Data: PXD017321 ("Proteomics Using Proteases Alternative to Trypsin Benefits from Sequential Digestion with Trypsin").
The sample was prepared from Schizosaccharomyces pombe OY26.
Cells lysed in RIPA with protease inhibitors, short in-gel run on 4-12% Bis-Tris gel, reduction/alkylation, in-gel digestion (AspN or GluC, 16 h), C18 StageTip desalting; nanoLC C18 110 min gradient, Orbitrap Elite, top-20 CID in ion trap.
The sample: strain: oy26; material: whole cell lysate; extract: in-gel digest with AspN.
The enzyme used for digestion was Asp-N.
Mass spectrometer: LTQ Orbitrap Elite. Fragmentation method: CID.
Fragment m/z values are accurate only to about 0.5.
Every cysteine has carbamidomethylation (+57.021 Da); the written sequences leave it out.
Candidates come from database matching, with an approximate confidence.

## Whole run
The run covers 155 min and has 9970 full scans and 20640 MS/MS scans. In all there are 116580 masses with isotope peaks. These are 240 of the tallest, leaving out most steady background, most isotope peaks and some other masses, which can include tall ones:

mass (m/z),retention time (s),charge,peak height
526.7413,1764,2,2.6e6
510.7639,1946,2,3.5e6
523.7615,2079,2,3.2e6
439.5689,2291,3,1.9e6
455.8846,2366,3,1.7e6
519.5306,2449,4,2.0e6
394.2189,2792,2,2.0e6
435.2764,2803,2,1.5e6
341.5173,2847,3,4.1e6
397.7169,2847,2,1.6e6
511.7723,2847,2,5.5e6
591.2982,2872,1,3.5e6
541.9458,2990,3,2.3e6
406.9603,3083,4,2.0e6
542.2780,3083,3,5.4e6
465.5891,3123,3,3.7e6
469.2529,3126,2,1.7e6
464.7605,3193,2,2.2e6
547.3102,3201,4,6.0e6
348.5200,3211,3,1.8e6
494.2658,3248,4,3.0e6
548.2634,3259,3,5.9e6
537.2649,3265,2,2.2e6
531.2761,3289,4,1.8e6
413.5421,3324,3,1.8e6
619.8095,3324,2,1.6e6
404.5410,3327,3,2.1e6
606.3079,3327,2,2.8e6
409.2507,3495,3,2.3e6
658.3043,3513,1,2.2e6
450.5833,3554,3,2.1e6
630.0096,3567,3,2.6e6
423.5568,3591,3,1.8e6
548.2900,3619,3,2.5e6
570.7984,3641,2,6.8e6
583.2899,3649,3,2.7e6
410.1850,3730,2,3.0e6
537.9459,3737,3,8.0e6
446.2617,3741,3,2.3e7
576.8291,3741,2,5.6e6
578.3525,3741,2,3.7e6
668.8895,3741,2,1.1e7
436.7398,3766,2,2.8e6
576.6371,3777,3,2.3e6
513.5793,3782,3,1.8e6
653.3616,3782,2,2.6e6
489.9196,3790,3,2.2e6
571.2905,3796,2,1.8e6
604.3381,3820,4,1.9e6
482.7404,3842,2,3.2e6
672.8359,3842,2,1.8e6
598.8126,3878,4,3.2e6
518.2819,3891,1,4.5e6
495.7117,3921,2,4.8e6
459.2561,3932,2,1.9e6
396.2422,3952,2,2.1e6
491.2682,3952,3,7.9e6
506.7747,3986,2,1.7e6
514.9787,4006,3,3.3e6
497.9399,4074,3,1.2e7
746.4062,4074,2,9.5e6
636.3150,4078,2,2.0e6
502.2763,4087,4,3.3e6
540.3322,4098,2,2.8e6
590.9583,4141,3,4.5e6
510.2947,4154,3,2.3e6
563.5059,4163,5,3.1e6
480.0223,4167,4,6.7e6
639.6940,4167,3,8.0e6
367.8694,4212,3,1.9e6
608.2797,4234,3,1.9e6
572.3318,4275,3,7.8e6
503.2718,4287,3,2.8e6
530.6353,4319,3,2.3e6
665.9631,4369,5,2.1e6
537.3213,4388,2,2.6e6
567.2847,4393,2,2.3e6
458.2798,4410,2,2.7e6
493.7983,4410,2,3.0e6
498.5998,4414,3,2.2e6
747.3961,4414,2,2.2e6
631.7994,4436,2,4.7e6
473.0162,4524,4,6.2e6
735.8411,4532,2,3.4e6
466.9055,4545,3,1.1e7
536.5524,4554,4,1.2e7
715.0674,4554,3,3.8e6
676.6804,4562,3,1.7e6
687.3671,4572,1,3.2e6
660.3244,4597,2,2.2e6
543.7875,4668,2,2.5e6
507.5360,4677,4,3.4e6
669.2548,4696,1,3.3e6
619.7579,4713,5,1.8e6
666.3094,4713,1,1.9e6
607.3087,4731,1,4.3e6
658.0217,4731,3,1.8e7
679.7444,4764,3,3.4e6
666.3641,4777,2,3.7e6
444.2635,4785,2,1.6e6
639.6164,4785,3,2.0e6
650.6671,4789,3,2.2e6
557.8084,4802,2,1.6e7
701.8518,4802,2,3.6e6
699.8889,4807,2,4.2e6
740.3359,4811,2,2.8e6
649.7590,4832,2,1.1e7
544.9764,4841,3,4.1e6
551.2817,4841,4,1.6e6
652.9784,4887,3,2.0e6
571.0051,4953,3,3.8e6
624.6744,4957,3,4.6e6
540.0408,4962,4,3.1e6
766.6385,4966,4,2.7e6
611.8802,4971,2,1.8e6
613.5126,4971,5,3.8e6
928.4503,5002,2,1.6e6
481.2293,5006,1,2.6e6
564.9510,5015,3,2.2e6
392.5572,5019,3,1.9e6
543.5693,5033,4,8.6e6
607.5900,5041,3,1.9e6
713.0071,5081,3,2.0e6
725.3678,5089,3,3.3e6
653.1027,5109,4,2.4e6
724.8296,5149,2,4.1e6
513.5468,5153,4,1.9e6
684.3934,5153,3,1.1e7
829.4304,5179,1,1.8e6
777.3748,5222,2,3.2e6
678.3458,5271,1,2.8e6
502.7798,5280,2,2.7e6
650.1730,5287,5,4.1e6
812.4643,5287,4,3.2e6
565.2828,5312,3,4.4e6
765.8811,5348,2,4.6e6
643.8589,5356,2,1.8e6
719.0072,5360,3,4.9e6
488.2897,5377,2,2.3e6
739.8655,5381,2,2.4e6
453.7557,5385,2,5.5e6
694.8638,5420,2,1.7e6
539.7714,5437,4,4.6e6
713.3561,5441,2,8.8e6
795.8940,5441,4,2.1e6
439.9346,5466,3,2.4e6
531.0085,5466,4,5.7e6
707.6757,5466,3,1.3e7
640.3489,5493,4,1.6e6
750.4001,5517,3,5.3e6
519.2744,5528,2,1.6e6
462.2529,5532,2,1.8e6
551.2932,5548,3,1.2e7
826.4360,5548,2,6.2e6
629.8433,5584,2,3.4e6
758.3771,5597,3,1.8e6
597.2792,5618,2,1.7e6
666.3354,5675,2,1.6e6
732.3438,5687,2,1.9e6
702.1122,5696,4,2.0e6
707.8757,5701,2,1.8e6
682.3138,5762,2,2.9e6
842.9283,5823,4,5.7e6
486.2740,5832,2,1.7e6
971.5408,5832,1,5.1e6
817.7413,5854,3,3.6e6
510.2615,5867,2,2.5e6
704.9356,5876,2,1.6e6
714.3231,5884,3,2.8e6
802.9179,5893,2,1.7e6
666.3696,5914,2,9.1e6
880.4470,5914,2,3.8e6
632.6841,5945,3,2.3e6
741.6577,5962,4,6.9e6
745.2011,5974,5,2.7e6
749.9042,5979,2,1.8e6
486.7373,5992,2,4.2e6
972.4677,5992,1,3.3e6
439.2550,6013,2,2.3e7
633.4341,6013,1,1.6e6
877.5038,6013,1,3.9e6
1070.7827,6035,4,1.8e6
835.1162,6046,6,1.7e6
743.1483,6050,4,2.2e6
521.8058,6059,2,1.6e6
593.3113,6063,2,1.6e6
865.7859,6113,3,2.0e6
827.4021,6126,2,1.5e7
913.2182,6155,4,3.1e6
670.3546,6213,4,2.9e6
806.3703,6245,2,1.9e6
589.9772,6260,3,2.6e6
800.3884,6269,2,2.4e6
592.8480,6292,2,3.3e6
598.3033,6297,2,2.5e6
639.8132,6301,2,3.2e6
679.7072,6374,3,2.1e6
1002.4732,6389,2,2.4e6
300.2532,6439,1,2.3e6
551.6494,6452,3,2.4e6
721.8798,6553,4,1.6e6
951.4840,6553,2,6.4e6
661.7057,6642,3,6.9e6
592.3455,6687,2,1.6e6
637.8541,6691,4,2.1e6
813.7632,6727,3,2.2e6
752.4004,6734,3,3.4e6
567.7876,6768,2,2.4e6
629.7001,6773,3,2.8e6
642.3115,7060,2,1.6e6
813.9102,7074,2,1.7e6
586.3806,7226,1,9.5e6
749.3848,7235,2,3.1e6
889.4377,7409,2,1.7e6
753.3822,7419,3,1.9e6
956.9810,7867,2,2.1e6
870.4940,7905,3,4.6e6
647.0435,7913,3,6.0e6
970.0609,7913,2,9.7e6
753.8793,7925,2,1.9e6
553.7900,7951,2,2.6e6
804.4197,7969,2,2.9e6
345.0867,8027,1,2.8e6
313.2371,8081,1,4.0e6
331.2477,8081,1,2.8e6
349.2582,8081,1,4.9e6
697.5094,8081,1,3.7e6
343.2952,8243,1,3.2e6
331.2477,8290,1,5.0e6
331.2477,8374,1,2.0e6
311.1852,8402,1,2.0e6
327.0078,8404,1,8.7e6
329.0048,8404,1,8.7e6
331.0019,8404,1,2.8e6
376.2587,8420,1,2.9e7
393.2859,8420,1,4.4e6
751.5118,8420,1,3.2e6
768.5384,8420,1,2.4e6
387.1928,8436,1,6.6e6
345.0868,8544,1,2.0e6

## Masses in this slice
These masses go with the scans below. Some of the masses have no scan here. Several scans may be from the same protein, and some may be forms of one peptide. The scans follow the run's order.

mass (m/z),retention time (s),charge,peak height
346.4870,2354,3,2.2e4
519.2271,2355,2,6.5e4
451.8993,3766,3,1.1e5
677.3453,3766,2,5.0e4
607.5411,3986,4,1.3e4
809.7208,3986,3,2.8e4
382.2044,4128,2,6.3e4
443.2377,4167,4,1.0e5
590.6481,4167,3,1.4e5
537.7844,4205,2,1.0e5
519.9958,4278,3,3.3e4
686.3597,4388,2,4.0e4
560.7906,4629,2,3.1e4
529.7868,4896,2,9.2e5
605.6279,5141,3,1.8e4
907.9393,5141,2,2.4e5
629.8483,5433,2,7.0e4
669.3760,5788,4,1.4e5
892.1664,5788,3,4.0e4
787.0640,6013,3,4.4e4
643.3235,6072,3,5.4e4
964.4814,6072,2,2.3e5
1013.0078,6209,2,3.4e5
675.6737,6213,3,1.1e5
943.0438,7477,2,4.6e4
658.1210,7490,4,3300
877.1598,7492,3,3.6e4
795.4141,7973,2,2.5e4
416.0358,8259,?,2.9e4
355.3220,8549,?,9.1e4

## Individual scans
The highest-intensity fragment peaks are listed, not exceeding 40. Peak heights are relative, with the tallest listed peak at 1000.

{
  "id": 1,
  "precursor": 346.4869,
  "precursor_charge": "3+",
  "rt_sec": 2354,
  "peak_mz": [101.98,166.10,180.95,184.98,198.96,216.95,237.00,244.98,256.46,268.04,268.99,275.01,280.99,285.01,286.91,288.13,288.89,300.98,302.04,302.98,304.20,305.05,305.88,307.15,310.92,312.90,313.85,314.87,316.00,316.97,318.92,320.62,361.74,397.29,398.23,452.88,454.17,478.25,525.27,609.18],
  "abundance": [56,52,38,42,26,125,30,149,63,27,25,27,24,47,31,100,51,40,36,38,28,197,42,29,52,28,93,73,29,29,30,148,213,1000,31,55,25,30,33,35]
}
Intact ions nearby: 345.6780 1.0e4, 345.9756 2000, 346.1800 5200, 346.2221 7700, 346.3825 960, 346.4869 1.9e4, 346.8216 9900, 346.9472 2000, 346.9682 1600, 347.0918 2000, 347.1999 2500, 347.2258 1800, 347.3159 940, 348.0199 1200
Best match: DEALGVHHC
Reliability: 99%
Other candidates: nothing close
Protein: Branched-chain-amino-acid aminotransferase, mitochondrial (eca39, O14370)
Peak assignments: 397.29 (y7++); 361.74 (y6++ or b7++); 305.05 (y5++); 244.98 (b2); 216.95 (a2); 288.13 (a3); 609.18 (y5)

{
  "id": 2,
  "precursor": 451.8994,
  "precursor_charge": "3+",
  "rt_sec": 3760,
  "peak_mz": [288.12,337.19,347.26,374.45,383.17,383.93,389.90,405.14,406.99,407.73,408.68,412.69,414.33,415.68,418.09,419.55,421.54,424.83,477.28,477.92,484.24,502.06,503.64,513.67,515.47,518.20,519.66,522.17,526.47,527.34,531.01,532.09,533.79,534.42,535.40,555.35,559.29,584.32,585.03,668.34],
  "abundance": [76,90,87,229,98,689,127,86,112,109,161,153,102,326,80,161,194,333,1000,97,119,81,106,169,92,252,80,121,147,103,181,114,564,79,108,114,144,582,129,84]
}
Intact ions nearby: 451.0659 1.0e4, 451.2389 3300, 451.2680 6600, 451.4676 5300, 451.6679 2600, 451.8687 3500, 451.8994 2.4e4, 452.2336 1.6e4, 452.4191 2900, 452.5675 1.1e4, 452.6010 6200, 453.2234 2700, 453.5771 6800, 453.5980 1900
Best match: DATLGPMLAHKAE
Reliability: 99%
Other candidates: nothing close
Protein: Dihydrolipoyl dehydrogenase, mitochondrial (dld1, O00087)
Peak assignments: 477.28 (y9++); 584.32 (y11++); 533.79 (y10++); 484.24 (y4); 555.35 (y5 or b6); 347.26 (y3); 668.34 (y6); 288.12 (b3)

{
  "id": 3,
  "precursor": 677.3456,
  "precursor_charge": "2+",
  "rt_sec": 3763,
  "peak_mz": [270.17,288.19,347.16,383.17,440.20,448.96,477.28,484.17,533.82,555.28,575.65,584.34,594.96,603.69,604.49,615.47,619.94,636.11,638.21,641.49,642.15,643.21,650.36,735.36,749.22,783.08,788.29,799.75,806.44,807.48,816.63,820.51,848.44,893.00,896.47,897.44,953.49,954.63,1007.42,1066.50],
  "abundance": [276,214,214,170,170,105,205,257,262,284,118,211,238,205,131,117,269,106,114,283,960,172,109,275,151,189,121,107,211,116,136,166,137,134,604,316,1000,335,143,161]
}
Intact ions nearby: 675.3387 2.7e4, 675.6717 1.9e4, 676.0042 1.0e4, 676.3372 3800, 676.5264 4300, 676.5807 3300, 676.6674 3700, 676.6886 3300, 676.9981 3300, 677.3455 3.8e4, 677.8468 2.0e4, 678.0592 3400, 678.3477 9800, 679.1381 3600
The same neutral mass as scan 2, in a different charge state and at about the same time. Recurring here: that scan's b3, y3, y4, y9++, y10++ and y11++.
Best match: DATLGPMLAHKAE
Reliability: 99%
Other candidates: nothing close
Protein: Dihydrolipoyl dehydrogenase, mitochondrial (dld1, O00087)
Peak assignments: 953.49 (y9); 896.47 (y8); 954.63 (y9 13C); 897.44 (y8 13C); 555.28 (y5 or b6); 270.17 (b3-H2O); 619.94 (y12++); 533.82 (y10++); 484.17 (y4); 347.16 (y3); 288.19 (b3); 584.34 (y11++); 477.28 (y9++); 383.17 (b4-H2O); 440.20 (b5-H2O); 1066.50 (y10); 1007.42 (b10); 650.36 (y6-H2O); 448.96 (y8++)

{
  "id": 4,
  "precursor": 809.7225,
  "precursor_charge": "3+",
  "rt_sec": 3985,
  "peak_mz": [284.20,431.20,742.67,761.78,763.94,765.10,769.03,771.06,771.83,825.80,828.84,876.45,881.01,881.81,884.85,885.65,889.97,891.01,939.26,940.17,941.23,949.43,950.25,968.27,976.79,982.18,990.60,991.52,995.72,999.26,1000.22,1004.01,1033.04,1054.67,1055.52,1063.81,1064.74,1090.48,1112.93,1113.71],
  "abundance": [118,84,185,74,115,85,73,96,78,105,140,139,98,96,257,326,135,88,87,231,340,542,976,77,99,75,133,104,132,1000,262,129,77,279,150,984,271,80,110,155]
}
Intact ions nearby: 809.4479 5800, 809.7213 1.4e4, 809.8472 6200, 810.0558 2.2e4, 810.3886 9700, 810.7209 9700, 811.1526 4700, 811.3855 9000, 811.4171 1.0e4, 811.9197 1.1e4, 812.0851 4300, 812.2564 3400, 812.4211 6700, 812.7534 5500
Best match: DSVEVEIENMKNNKRETYQT
Reliability: 90%
Other candidates: nothing close
Protein: Dihydrolipoyl dehydrogenase, mitochondrial (dld1, O00087)
Peak assignments: 999.26 (y16++); 1063.81 (y17++); 949.43 (y15++); 1054.67 (y17-H2O++); 884.85 (y14++ or b15-H2O++); 742.67 (y18+++ or b13-H2O++); 828.84 (y13++); 284.20 (b3-H2O); 763.94 (y12++); 1112.93 (y18++); 431.20 (b4); 1090.48 (b18++)

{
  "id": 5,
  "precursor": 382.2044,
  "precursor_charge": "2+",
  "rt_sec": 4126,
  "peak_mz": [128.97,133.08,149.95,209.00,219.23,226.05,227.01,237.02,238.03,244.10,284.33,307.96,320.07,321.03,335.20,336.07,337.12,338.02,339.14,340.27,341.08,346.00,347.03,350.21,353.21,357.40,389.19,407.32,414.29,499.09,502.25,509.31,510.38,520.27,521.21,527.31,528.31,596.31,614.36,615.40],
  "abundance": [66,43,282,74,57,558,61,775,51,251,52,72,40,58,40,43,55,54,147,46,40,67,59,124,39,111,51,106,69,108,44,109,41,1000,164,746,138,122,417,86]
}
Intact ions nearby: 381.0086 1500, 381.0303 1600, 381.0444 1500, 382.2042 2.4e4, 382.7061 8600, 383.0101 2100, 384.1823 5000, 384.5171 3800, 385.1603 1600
Best match: DKLGISM
Reliability: 99%
Other candidates: nothing close
Protein: Dihydrolipoyl dehydrogenase, mitochondrial (dld1, O00087)
Peak assignments: 520.27 (y5); 237.02 (y2); 527.31 (b5); 226.05 (b2-H2O); 614.36 (b6); 149.95 (y1); 244.10 (b2); 521.21 (y5 13C); 339.14 (b3-H2O); 528.31 (b5 13C); 350.21 (y3); 596.31 (b6-H2O); 357.40 (b3); 509.31 (b5-H2O); 407.32 (y4); 615.40 (b6 13C); 414.29 (b4); 389.19 (y4-H2O); 502.25 (y5-H2O); 133.08 (y1-NH3)

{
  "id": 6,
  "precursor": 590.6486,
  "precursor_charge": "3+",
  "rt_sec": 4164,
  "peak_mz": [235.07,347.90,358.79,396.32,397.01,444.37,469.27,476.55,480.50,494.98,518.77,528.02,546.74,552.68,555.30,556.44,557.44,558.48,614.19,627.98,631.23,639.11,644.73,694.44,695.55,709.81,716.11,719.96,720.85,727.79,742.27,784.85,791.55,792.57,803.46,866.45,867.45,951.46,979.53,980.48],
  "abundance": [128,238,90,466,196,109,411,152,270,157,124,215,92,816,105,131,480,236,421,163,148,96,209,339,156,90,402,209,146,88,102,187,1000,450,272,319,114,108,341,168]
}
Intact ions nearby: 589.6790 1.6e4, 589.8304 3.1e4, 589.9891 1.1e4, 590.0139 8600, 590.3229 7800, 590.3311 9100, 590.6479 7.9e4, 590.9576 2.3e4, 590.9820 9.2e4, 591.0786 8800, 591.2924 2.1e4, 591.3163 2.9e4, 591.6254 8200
Best match: DSEYRTNIPHIRVIG
Reliability: 99%
Other candidates: nothing close
Protein: Dihydrolipoyl dehydrogenase, mitochondrial (dld1, O00087)
Peak assignments: 791.55 (y7 or b13++); 552.68 (y14+++); 557.44 (y5); 396.32 (y7++); 979.53 (b8); 694.44 (y6); 866.45 (b7); 480.50 (y12+++); 347.90 (y6++); 558.48 (y5 13C); 528.02 (b13+++); 719.96 (y12++); 784.85 (y13++); 980.48 (b8 13C); 695.55 (y6 13C); 867.45 (b7 13C); 444.37 (y4); 742.27 (b12++)

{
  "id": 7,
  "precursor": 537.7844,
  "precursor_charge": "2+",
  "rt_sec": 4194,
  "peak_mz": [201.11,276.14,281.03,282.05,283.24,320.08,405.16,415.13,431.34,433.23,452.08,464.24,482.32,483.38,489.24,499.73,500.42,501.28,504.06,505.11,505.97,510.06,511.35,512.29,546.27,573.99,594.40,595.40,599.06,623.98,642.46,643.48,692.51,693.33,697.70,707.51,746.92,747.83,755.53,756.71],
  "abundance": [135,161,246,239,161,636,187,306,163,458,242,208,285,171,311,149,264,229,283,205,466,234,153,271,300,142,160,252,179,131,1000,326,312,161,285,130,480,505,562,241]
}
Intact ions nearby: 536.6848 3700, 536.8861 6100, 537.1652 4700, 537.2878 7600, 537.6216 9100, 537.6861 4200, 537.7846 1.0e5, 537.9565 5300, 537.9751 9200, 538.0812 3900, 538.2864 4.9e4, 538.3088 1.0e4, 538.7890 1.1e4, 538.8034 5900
Best match: DGM[+15.9949]ILPGVTR
Reliability: 99%
Other candidates: nothing close
Protein: Branched-chain-amino-acid aminotransferase, mitochondrial (eca39, O14370)
Peak assignments: 642.46 (y6); 320.08 (b3); 755.53 (y7); 433.23 (b4); 643.48 (y6 13C); 415.13 (b4-H2O); 546.27 (b5); 512.29 (y5-NH3); 452.08 (y8++); 756.71 (y7 13C); 405.16 (a4); 276.14 (y2); 511.35 (y5-H2O)

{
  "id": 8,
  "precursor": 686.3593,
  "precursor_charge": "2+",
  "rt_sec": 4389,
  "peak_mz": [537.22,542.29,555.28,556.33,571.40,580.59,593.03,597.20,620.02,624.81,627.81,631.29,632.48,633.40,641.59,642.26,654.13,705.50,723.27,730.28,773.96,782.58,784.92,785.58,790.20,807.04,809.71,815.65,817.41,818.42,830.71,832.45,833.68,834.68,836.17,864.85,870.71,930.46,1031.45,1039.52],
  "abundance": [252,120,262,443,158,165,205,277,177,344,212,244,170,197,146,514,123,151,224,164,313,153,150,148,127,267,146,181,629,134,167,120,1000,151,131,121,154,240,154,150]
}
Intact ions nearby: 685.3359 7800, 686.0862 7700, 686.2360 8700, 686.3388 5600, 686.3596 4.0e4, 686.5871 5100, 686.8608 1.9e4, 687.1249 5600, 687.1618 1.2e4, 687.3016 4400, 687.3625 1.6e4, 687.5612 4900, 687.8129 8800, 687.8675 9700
Best match: DPQTLSVKGIDGAA
Reliability: 99%
Other candidates: nothing close
Protein: Dihydrolipoyl dehydrogenase, mitochondrial (dld1, O00087)
Peak assignments: 817.41 (y9); 642.26 (b6); 555.28 (b5); 537.22 (b5-H2O); 631.29 (y7); 930.46 (y10); 723.27 (b7-H2O); 730.28 (y8); 1031.45 (y11); 1039.52 (b10); 818.42 (y9 13C)

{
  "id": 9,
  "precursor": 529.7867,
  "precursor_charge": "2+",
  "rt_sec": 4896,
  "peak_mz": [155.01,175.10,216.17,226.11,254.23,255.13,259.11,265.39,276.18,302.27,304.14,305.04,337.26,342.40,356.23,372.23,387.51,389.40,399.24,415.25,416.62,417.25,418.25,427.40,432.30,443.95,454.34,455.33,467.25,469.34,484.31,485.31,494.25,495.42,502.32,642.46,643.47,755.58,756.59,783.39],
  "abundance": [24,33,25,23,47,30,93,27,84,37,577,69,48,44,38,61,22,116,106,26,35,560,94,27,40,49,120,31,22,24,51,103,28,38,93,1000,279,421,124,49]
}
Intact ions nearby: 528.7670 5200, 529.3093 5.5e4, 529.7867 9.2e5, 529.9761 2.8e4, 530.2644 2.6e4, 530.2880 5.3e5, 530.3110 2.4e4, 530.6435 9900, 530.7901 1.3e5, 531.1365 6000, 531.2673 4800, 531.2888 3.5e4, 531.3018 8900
Against scan 7, this peptide measures about 16.00 Da lighter. The peaks in common include scan 7's y6 and y7. Moved by the same mass, divided by the ion's charge: that scan's b3 to 304.14, b4 to 417.25, y8++ to 443.95.
Best match: DGMILPGVTR
Reliability: 99%
Other candidates: nothing close
Protein: Branched-chain-amino-acid aminotransferase, mitochondrial (eca39, O14370)
Peak assignments: 642.46 (y6); 304.14 (b3); 417.25 (b4); 755.58 (y7); 643.47 (y6 13C); 756.59 (y7 13C); 399.24 (b4-H2O); 418.25 (b4 13C); 502.32 (a5); 259.11 (y2-NH3); 276.18 (y2 or a3); 783.39 (b8); 443.95 (y8++); 432.30 (y4); 175.10 (y1); 265.39 (y5++); 415.25 (y4-NH3); 155.01 (b2-H2O)

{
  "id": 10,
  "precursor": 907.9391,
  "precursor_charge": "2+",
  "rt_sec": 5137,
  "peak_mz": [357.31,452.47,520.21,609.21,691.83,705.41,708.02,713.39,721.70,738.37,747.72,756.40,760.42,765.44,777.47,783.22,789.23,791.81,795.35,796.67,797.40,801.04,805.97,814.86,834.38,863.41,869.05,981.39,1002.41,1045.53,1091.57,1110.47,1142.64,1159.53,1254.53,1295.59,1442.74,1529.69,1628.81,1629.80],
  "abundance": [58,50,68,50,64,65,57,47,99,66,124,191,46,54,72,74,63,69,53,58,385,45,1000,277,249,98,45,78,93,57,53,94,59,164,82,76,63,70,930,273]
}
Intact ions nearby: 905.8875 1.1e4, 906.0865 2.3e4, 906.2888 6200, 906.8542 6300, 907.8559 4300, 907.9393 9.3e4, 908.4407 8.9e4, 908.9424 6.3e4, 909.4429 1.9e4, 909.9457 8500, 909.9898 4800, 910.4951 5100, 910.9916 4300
Best match: DIQYGKEPNNPWSVPA
Reliability: 99%
Other candidates: nothing close
Protein: Branched-chain-amino-acid aminotransferase, mitochondrial (eca39, O14370)
Peak assignments: 805.97 (b14-H2O++); 1628.81 (b14); 814.86 (b14++); 1629.80 (b14 13C); 834.38 (b7); 756.40 (b13-H2O++); 1159.53 (b10); 863.41 (b15++); 1110.47 (y10); 981.39 (y9); 1295.59 (y12); 1529.69 (b13); 520.21 (b4); 705.41 (b6); 1442.74 (b12); 1142.64 (b10-NH3); 357.31 (b3); 1045.53 (b9); 765.44 (b13++)

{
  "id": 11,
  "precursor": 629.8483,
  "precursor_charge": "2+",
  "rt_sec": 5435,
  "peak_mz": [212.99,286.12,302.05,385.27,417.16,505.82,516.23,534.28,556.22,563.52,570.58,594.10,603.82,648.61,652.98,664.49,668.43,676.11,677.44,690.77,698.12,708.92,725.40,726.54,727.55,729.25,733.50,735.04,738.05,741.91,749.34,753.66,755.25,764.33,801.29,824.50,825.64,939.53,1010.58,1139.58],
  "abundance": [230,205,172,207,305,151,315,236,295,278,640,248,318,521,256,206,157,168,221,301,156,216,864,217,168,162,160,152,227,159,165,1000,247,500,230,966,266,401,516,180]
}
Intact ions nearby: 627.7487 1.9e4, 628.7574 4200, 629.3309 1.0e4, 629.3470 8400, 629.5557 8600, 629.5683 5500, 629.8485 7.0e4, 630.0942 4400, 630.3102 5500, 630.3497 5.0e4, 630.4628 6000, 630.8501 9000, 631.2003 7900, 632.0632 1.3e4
Best match: DGLVKVIVDAET
Reliability: 99%
Other candidates: nothing close
Protein: Dihydrolipoyl dehydrogenase, mitochondrial (dld1, O00087)
Peak assignments: 824.50 (b8); 725.40 (b7); 570.58 (b11++); 1010.58 (b10); 939.53 (b9); 516.23 (y5-H2O); 417.16 (y4-H2O); 825.64 (b8 13C); 534.28 (y5); 726.54 (b7 13C); 385.27 (b4); 286.12 (b3); 1139.58 (b11); 302.05 (y3-H2O); 505.82 (b10++)

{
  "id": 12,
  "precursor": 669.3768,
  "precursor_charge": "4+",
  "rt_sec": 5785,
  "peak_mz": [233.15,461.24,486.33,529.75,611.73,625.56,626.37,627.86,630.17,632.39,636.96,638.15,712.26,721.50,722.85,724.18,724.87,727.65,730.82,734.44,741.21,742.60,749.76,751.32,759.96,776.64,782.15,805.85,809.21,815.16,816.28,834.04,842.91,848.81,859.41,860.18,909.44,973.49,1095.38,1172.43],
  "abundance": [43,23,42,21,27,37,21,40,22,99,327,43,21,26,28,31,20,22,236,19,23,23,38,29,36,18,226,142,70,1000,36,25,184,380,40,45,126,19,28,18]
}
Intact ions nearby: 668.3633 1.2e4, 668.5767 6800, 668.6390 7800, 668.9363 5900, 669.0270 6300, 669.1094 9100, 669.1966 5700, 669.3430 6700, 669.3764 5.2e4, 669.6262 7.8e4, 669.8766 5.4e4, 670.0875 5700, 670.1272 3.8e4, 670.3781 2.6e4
Best match: DQTIKAKNFIIATGSEVKPFPGVTI
Reliability: 90%
Other candidates: nothing close
Protein: Dihydrolipoyl dehydrogenase, mitochondrial (dld1, O00087)
Peak assignments: 815.16 (y16++); 848.81 (b24+++); 636.96 (b11++); 730.82 (b20+++); 782.15 (b22+++); 842.91 (b24-H2O+++ or b24-NH3+++); 909.44 (b17++); 233.15 (y2); 486.33 (y5); 859.41 (b16++); 751.32 (b14++); 722.85 (b13++); 1095.38 (b20++); 742.60 (b14-H2O++)

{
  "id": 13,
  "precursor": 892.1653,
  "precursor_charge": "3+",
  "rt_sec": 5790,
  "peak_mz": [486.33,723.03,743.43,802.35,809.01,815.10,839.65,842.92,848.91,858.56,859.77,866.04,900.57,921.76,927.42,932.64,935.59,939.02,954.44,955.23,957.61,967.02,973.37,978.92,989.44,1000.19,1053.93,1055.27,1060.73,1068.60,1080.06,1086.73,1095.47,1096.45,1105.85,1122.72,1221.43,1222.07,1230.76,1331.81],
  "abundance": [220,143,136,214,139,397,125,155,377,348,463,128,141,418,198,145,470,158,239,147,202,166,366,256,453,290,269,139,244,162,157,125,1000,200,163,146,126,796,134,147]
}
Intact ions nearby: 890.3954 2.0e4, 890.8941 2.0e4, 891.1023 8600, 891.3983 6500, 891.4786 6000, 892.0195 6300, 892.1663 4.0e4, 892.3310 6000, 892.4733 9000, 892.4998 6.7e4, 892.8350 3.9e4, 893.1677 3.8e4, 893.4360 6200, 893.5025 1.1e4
Same neutral mass as scan 12, in a different charge state and at about the same time. Shared peaks include that scan's b13++, b16++, b20++, b24+++ and y5.
Best match: DQTIKAKNFIIATGSEVKPFPGVTI
Reliability: 90%
Other candidates: nothing close
Protein: Dihydrolipoyl dehydrogenase, mitochondrial (dld1, O00087)
Peak assignments: 1095.47 (b20++); 1222.07 (b23++); 859.77 (b16++); 815.10 (y16++ or b23+++); 848.91 (b24+++); 973.37 (b18++); 858.56 (y8); 486.33 (y5); 957.61 (y9); 1068.60 (y10-H2O); 1331.81 (y13); 723.03 (b13++); 1230.76 (y12); 1086.73 (y10)

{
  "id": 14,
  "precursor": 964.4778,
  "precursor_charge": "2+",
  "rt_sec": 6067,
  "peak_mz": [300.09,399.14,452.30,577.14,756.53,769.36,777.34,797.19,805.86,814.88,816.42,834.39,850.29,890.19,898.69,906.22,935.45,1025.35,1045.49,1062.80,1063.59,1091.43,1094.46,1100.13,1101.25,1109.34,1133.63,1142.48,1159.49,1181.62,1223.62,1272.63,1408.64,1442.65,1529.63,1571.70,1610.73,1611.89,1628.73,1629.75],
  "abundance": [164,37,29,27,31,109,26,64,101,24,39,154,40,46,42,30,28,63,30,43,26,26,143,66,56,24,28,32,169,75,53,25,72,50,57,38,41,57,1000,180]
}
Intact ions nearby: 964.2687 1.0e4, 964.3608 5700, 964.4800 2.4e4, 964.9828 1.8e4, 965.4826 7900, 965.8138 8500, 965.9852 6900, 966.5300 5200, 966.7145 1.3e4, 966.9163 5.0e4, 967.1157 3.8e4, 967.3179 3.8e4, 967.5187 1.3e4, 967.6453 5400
Relative to scan 10, the neutral mass is about 113.08 Da heavier. Recurring here: that scan's b7, b9, b10, b12, b13, b14 and b14++. Shifted by that mass: scan 10's y9 to 1094.46 (y10 here), y10 to 1223.62 (y11 here), y12 to 1408.64 (y13 here).
Best match: DIQYGKEPNNPWSVPAL
Reliability: 99%
Other candidates: nothing close
Protein: Branched-chain-amino-acid aminotransferase, mitochondrial (eca39, O14370)
Peak assignments: 1628.73 (b14); 1629.75 (b14 13C); 1159.49 (b10); 300.09 (y3); 834.39 (b7); 1094.46 (y10); 769.36 (y7); 805.86 (b14-H2O++); 1408.64 (y13); 1529.63 (b13); 1223.62 (y11); 1442.65 (b12); 1610.73 (b14-H2O); 850.29 (y15++); 816.42 (b7-H2O); 1571.70 (y14); 399.14 (y4); 1142.48 (b10-NH3); 1045.49 (b9); 577.14 (b5); 777.34 (y14-H2O++); 814.88 (b14++)

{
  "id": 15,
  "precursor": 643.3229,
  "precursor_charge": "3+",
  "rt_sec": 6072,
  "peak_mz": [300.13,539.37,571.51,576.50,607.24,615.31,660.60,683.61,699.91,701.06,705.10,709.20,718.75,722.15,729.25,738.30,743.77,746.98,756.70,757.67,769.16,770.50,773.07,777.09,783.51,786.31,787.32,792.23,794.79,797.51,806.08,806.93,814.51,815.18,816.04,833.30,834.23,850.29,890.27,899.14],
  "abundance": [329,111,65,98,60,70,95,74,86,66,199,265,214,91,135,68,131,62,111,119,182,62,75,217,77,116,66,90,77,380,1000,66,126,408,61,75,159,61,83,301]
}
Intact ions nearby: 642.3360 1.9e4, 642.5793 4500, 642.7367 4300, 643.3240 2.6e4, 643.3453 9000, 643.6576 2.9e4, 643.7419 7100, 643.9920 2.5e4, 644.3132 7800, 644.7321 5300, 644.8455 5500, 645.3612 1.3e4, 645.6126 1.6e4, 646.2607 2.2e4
Same neutral mass as scan 14, in a different charge state and at about the same time. Recurring here: scan 14's b7, b14++, y3, y7 and y15++.
Best match: DIQYGKEPNNPWSVPAL
Reliability: 99%
Other candidates: nothing close
Protein: Branched-chain-amino-acid aminotransferase, mitochondrial (eca39, O14370)
Peak assignments: 815.18 (b14++); 300.13 (y3); 899.14 (b16++); 705.10 (b6); 769.16 (y7); 834.23 (b7); 786.31 (y14++); 756.70 (b13-NH3++ or b13-H2O++); 722.15 (b12++); 890.27 (b16-NH3++ or b16-H2O++); 850.29 (y15++)

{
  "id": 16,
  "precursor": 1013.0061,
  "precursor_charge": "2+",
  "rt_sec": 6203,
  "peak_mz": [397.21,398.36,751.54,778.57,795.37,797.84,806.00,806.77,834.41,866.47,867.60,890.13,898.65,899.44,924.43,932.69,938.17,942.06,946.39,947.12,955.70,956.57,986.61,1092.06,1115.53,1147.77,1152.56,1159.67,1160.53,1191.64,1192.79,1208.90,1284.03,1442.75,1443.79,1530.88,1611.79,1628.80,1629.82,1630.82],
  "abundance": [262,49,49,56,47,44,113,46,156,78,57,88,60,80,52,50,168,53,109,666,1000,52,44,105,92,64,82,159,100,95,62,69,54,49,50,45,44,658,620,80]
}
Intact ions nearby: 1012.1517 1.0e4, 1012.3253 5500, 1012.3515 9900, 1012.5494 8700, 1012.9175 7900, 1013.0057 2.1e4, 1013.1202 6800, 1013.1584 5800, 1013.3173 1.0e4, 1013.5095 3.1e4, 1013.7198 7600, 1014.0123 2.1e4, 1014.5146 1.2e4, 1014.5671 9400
Compared with scan 15, the neutral mass is about 97.05 Da heavier. Recurring here: scan 15's b7. Shifted by that mass: scan 15's y3 to 397.21 (y4 here), y7 to 866.47 (y8 here).
Best match: DIQYGKEPNNPWSVPALP
Reliability: 90%
Other candidates: nothing close
Protein: Branched-chain-amino-acid aminotransferase, mitochondrial (eca39, O14370)
Peak assignments: 955.70 (y17++ or b17++); 1628.80 (b14); 1629.82 (b14 13C); 397.21 (y4); 1159.67 (b10); 834.41 (b7); 806.00 (b14-H2O++); 1160.53 (b10 13C); 1191.64 (y11); 890.13 (y16-H2O++ or b16-H2O++); 866.47 (y8); 1192.79 (y11 13C); 1443.79 (b12 13C); 1442.75 (b12); 398.36 (y4 13C); 751.54 (y7-H2O); 1611.79 (b14-NH3)

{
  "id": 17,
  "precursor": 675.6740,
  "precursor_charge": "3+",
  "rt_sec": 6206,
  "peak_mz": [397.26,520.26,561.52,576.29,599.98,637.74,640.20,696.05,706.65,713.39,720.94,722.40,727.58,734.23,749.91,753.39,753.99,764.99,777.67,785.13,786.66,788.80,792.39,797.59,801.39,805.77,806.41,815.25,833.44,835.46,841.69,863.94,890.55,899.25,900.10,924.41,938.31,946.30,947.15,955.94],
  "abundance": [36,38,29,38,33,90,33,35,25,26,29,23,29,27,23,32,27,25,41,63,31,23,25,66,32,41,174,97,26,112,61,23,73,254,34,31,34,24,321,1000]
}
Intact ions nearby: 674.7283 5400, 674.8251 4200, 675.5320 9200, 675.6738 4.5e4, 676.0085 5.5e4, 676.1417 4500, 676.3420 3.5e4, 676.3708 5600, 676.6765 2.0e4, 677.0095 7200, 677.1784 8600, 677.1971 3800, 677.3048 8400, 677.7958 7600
Best match: DIQYGKEPNNPWSVPALP
Reliability: 90%
Other candidates: nothing close
Protein: Branched-chain-amino-acid aminotransferase, mitochondrial (eca39, O14370)
Peak assignments: 955.94 (y17++ or b17++); 899.25 (y16++ or b16++); 815.25 (b14++); 520.26 (b4); 397.26 (y4); 753.39 (y14++)

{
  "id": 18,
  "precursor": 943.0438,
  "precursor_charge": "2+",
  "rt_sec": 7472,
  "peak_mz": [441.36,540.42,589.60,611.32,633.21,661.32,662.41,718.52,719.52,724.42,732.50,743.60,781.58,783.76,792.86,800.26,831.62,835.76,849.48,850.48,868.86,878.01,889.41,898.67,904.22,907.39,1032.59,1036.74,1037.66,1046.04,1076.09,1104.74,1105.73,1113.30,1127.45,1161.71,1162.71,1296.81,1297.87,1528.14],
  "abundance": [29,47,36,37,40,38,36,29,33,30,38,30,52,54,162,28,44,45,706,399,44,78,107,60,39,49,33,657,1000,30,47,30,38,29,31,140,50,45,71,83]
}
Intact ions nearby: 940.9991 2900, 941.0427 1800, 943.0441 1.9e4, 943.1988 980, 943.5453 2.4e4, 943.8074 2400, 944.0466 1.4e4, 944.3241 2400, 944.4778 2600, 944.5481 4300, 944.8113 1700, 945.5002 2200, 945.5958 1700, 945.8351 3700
Best match: DVLLVAIGRVPYTEGLGL
Reliability: 99%
Other candidates: nothing close
Protein: Dihydrolipoyl dehydrogenase, mitochondrial (dld1, O00087)
Peak assignments: 849.48 (y8); 1036.74 (b10); 850.48 (y8 13C); 792.86 (b15++); 1161.71 (y11); 781.58 (b8); 1162.71 (y11 13C); 540.42 (b5); 1296.81 (b12); 831.62 (y8-H2O); 1105.73 (a11); 611.32 (b6); 724.42 (b7); 1104.74 (y10); 441.36 (b4)

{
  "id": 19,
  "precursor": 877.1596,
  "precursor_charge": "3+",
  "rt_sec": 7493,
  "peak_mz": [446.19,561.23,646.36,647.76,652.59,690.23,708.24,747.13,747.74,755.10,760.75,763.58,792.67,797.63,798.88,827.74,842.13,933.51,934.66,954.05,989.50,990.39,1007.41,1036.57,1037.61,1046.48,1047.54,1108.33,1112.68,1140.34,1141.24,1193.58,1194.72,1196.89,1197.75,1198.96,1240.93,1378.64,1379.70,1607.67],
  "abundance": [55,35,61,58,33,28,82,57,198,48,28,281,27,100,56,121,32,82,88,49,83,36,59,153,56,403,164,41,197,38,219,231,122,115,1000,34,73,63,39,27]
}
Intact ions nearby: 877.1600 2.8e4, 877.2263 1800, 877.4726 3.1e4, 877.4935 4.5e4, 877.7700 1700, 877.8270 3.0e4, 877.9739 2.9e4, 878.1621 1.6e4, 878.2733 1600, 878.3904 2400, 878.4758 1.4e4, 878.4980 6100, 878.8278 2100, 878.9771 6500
Best match: DVLLVAIGRVPYTEGLGLDKLGISM
Reliability: 90%
Other candidates: nothing close
Protein: Dihydrolipoyl dehydrogenase, mitochondrial (dld1, O00087)
Peak assignments: 1046.48 (y10); 763.58 (y7 or b8-H2O); 1047.54 (y10 13C); 1036.57 (b10); 827.74 (b24+++); 1196.89 (b23++); 797.63 (y15++); 933.51 (y9); 1240.93 (b24++); 1037.61 (b10 13C)

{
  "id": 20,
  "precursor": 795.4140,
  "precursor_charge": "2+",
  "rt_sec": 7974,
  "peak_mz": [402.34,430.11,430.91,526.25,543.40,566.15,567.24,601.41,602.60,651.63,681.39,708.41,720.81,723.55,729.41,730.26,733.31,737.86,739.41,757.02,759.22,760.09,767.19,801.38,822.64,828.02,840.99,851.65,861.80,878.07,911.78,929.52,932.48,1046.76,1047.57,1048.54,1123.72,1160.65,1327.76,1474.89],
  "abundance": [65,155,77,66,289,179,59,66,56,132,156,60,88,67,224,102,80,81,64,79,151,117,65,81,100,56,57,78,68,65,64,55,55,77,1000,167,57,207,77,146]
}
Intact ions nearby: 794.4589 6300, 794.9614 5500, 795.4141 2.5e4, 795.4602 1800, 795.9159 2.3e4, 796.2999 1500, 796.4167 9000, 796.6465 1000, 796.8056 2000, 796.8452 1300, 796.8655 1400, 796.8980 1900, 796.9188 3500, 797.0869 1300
Best match: DSNIIPVEAALGFFP
Reliability: 98%
Other candidates: nothing close
Protein: Thiamine-repressible acid phosphatase SPBC21H7.03c (SPBC21H7.03c, O60172)
Peak assignments: 1047.57 (y10); 543.40 (b5); 1160.65 (y11); 1048.54 (y10 13C); 430.11 (b4); 1474.89 (y14 or b14); 651.63 (y6); 1327.76 (b13); 526.25 (b5-NH3); 402.34 (a4); 739.41 (b7); 1123.72 (b11); 932.48 (y9-H2O)

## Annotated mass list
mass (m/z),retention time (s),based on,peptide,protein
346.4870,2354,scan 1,DEALGVHHC,eca39
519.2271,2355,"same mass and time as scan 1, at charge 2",DEALGVHHC,eca39
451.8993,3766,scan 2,DATLGPMLAHKAE,dld1
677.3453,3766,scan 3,DATLGPMLAHKAE,dld1
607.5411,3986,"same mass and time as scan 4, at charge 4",DSVEVEIENMKNNKRETYQT,dld1
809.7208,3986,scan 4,DSVEVEIENMKNNKRETYQT,dld1
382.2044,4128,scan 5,DKLGISM,dld1
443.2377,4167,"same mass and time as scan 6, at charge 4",DSEYRTNIPHIRVIG,dld1
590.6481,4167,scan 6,DSEYRTNIPHIRVIG,dld1
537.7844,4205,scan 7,DGM[+15.9949]ILPGVTR,eca39
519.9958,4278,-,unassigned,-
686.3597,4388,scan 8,DPQTLSVKGIDGAA,dld1
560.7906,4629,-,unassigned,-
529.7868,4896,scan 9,DGMILPGVTR,eca39
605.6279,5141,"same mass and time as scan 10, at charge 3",DIQYGKEPNNPWSVPA,eca39
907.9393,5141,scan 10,DIQYGKEPNNPWSVPA,eca39
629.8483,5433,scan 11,DGLVKVIVDAET,dld1
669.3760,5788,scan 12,DQTIKAKNFIIATGSEVKPFPGVTI,dld1
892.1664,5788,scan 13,DQTIKAKNFIIATGSEVKPFPGVTI,dld1
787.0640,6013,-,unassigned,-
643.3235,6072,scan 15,DIQYGKEPNNPWSVPAL,eca39
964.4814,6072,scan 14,DIQYGKEPNNPWSVPAL,eca39
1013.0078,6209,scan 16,DIQYGKEPNNPWSVPALP,eca39
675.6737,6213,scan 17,DIQYGKEPNNPWSVPALP,eca39
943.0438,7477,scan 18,DVLLVAIGRVPYTEGLGL,dld1
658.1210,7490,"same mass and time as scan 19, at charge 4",DVLLVAIGRVPYTEGLGLDKLGISM,dld1
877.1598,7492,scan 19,DVLLVAIGRVPYTEGLGLDKLGISM,dld1
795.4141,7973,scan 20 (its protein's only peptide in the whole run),DSNIIPVEAALGFFP,SPBC21H7.03c (rests on one peptide)
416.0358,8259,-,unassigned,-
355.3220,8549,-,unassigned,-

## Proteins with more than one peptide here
- Scans 1, 7, 9, 10, 14, 15, 16 and 17: 5 peptides of Branched-chain-amino-acid aminotransferase, mitochondrial (eca39, O14370). These scans cover residues 205-213, 316-325 and 410-427 of its 427 residues.
- Scans 2, 3, 4, 5, 6, 8, 11, 12, 13, 18 and 19: 9 peptides of Dihydrolipoyl dehydrogenase, mitochondrial (dld1, O00087). These scans cover residues 161-199, 289-333, 342-369 and 438-449 of its 511 residues.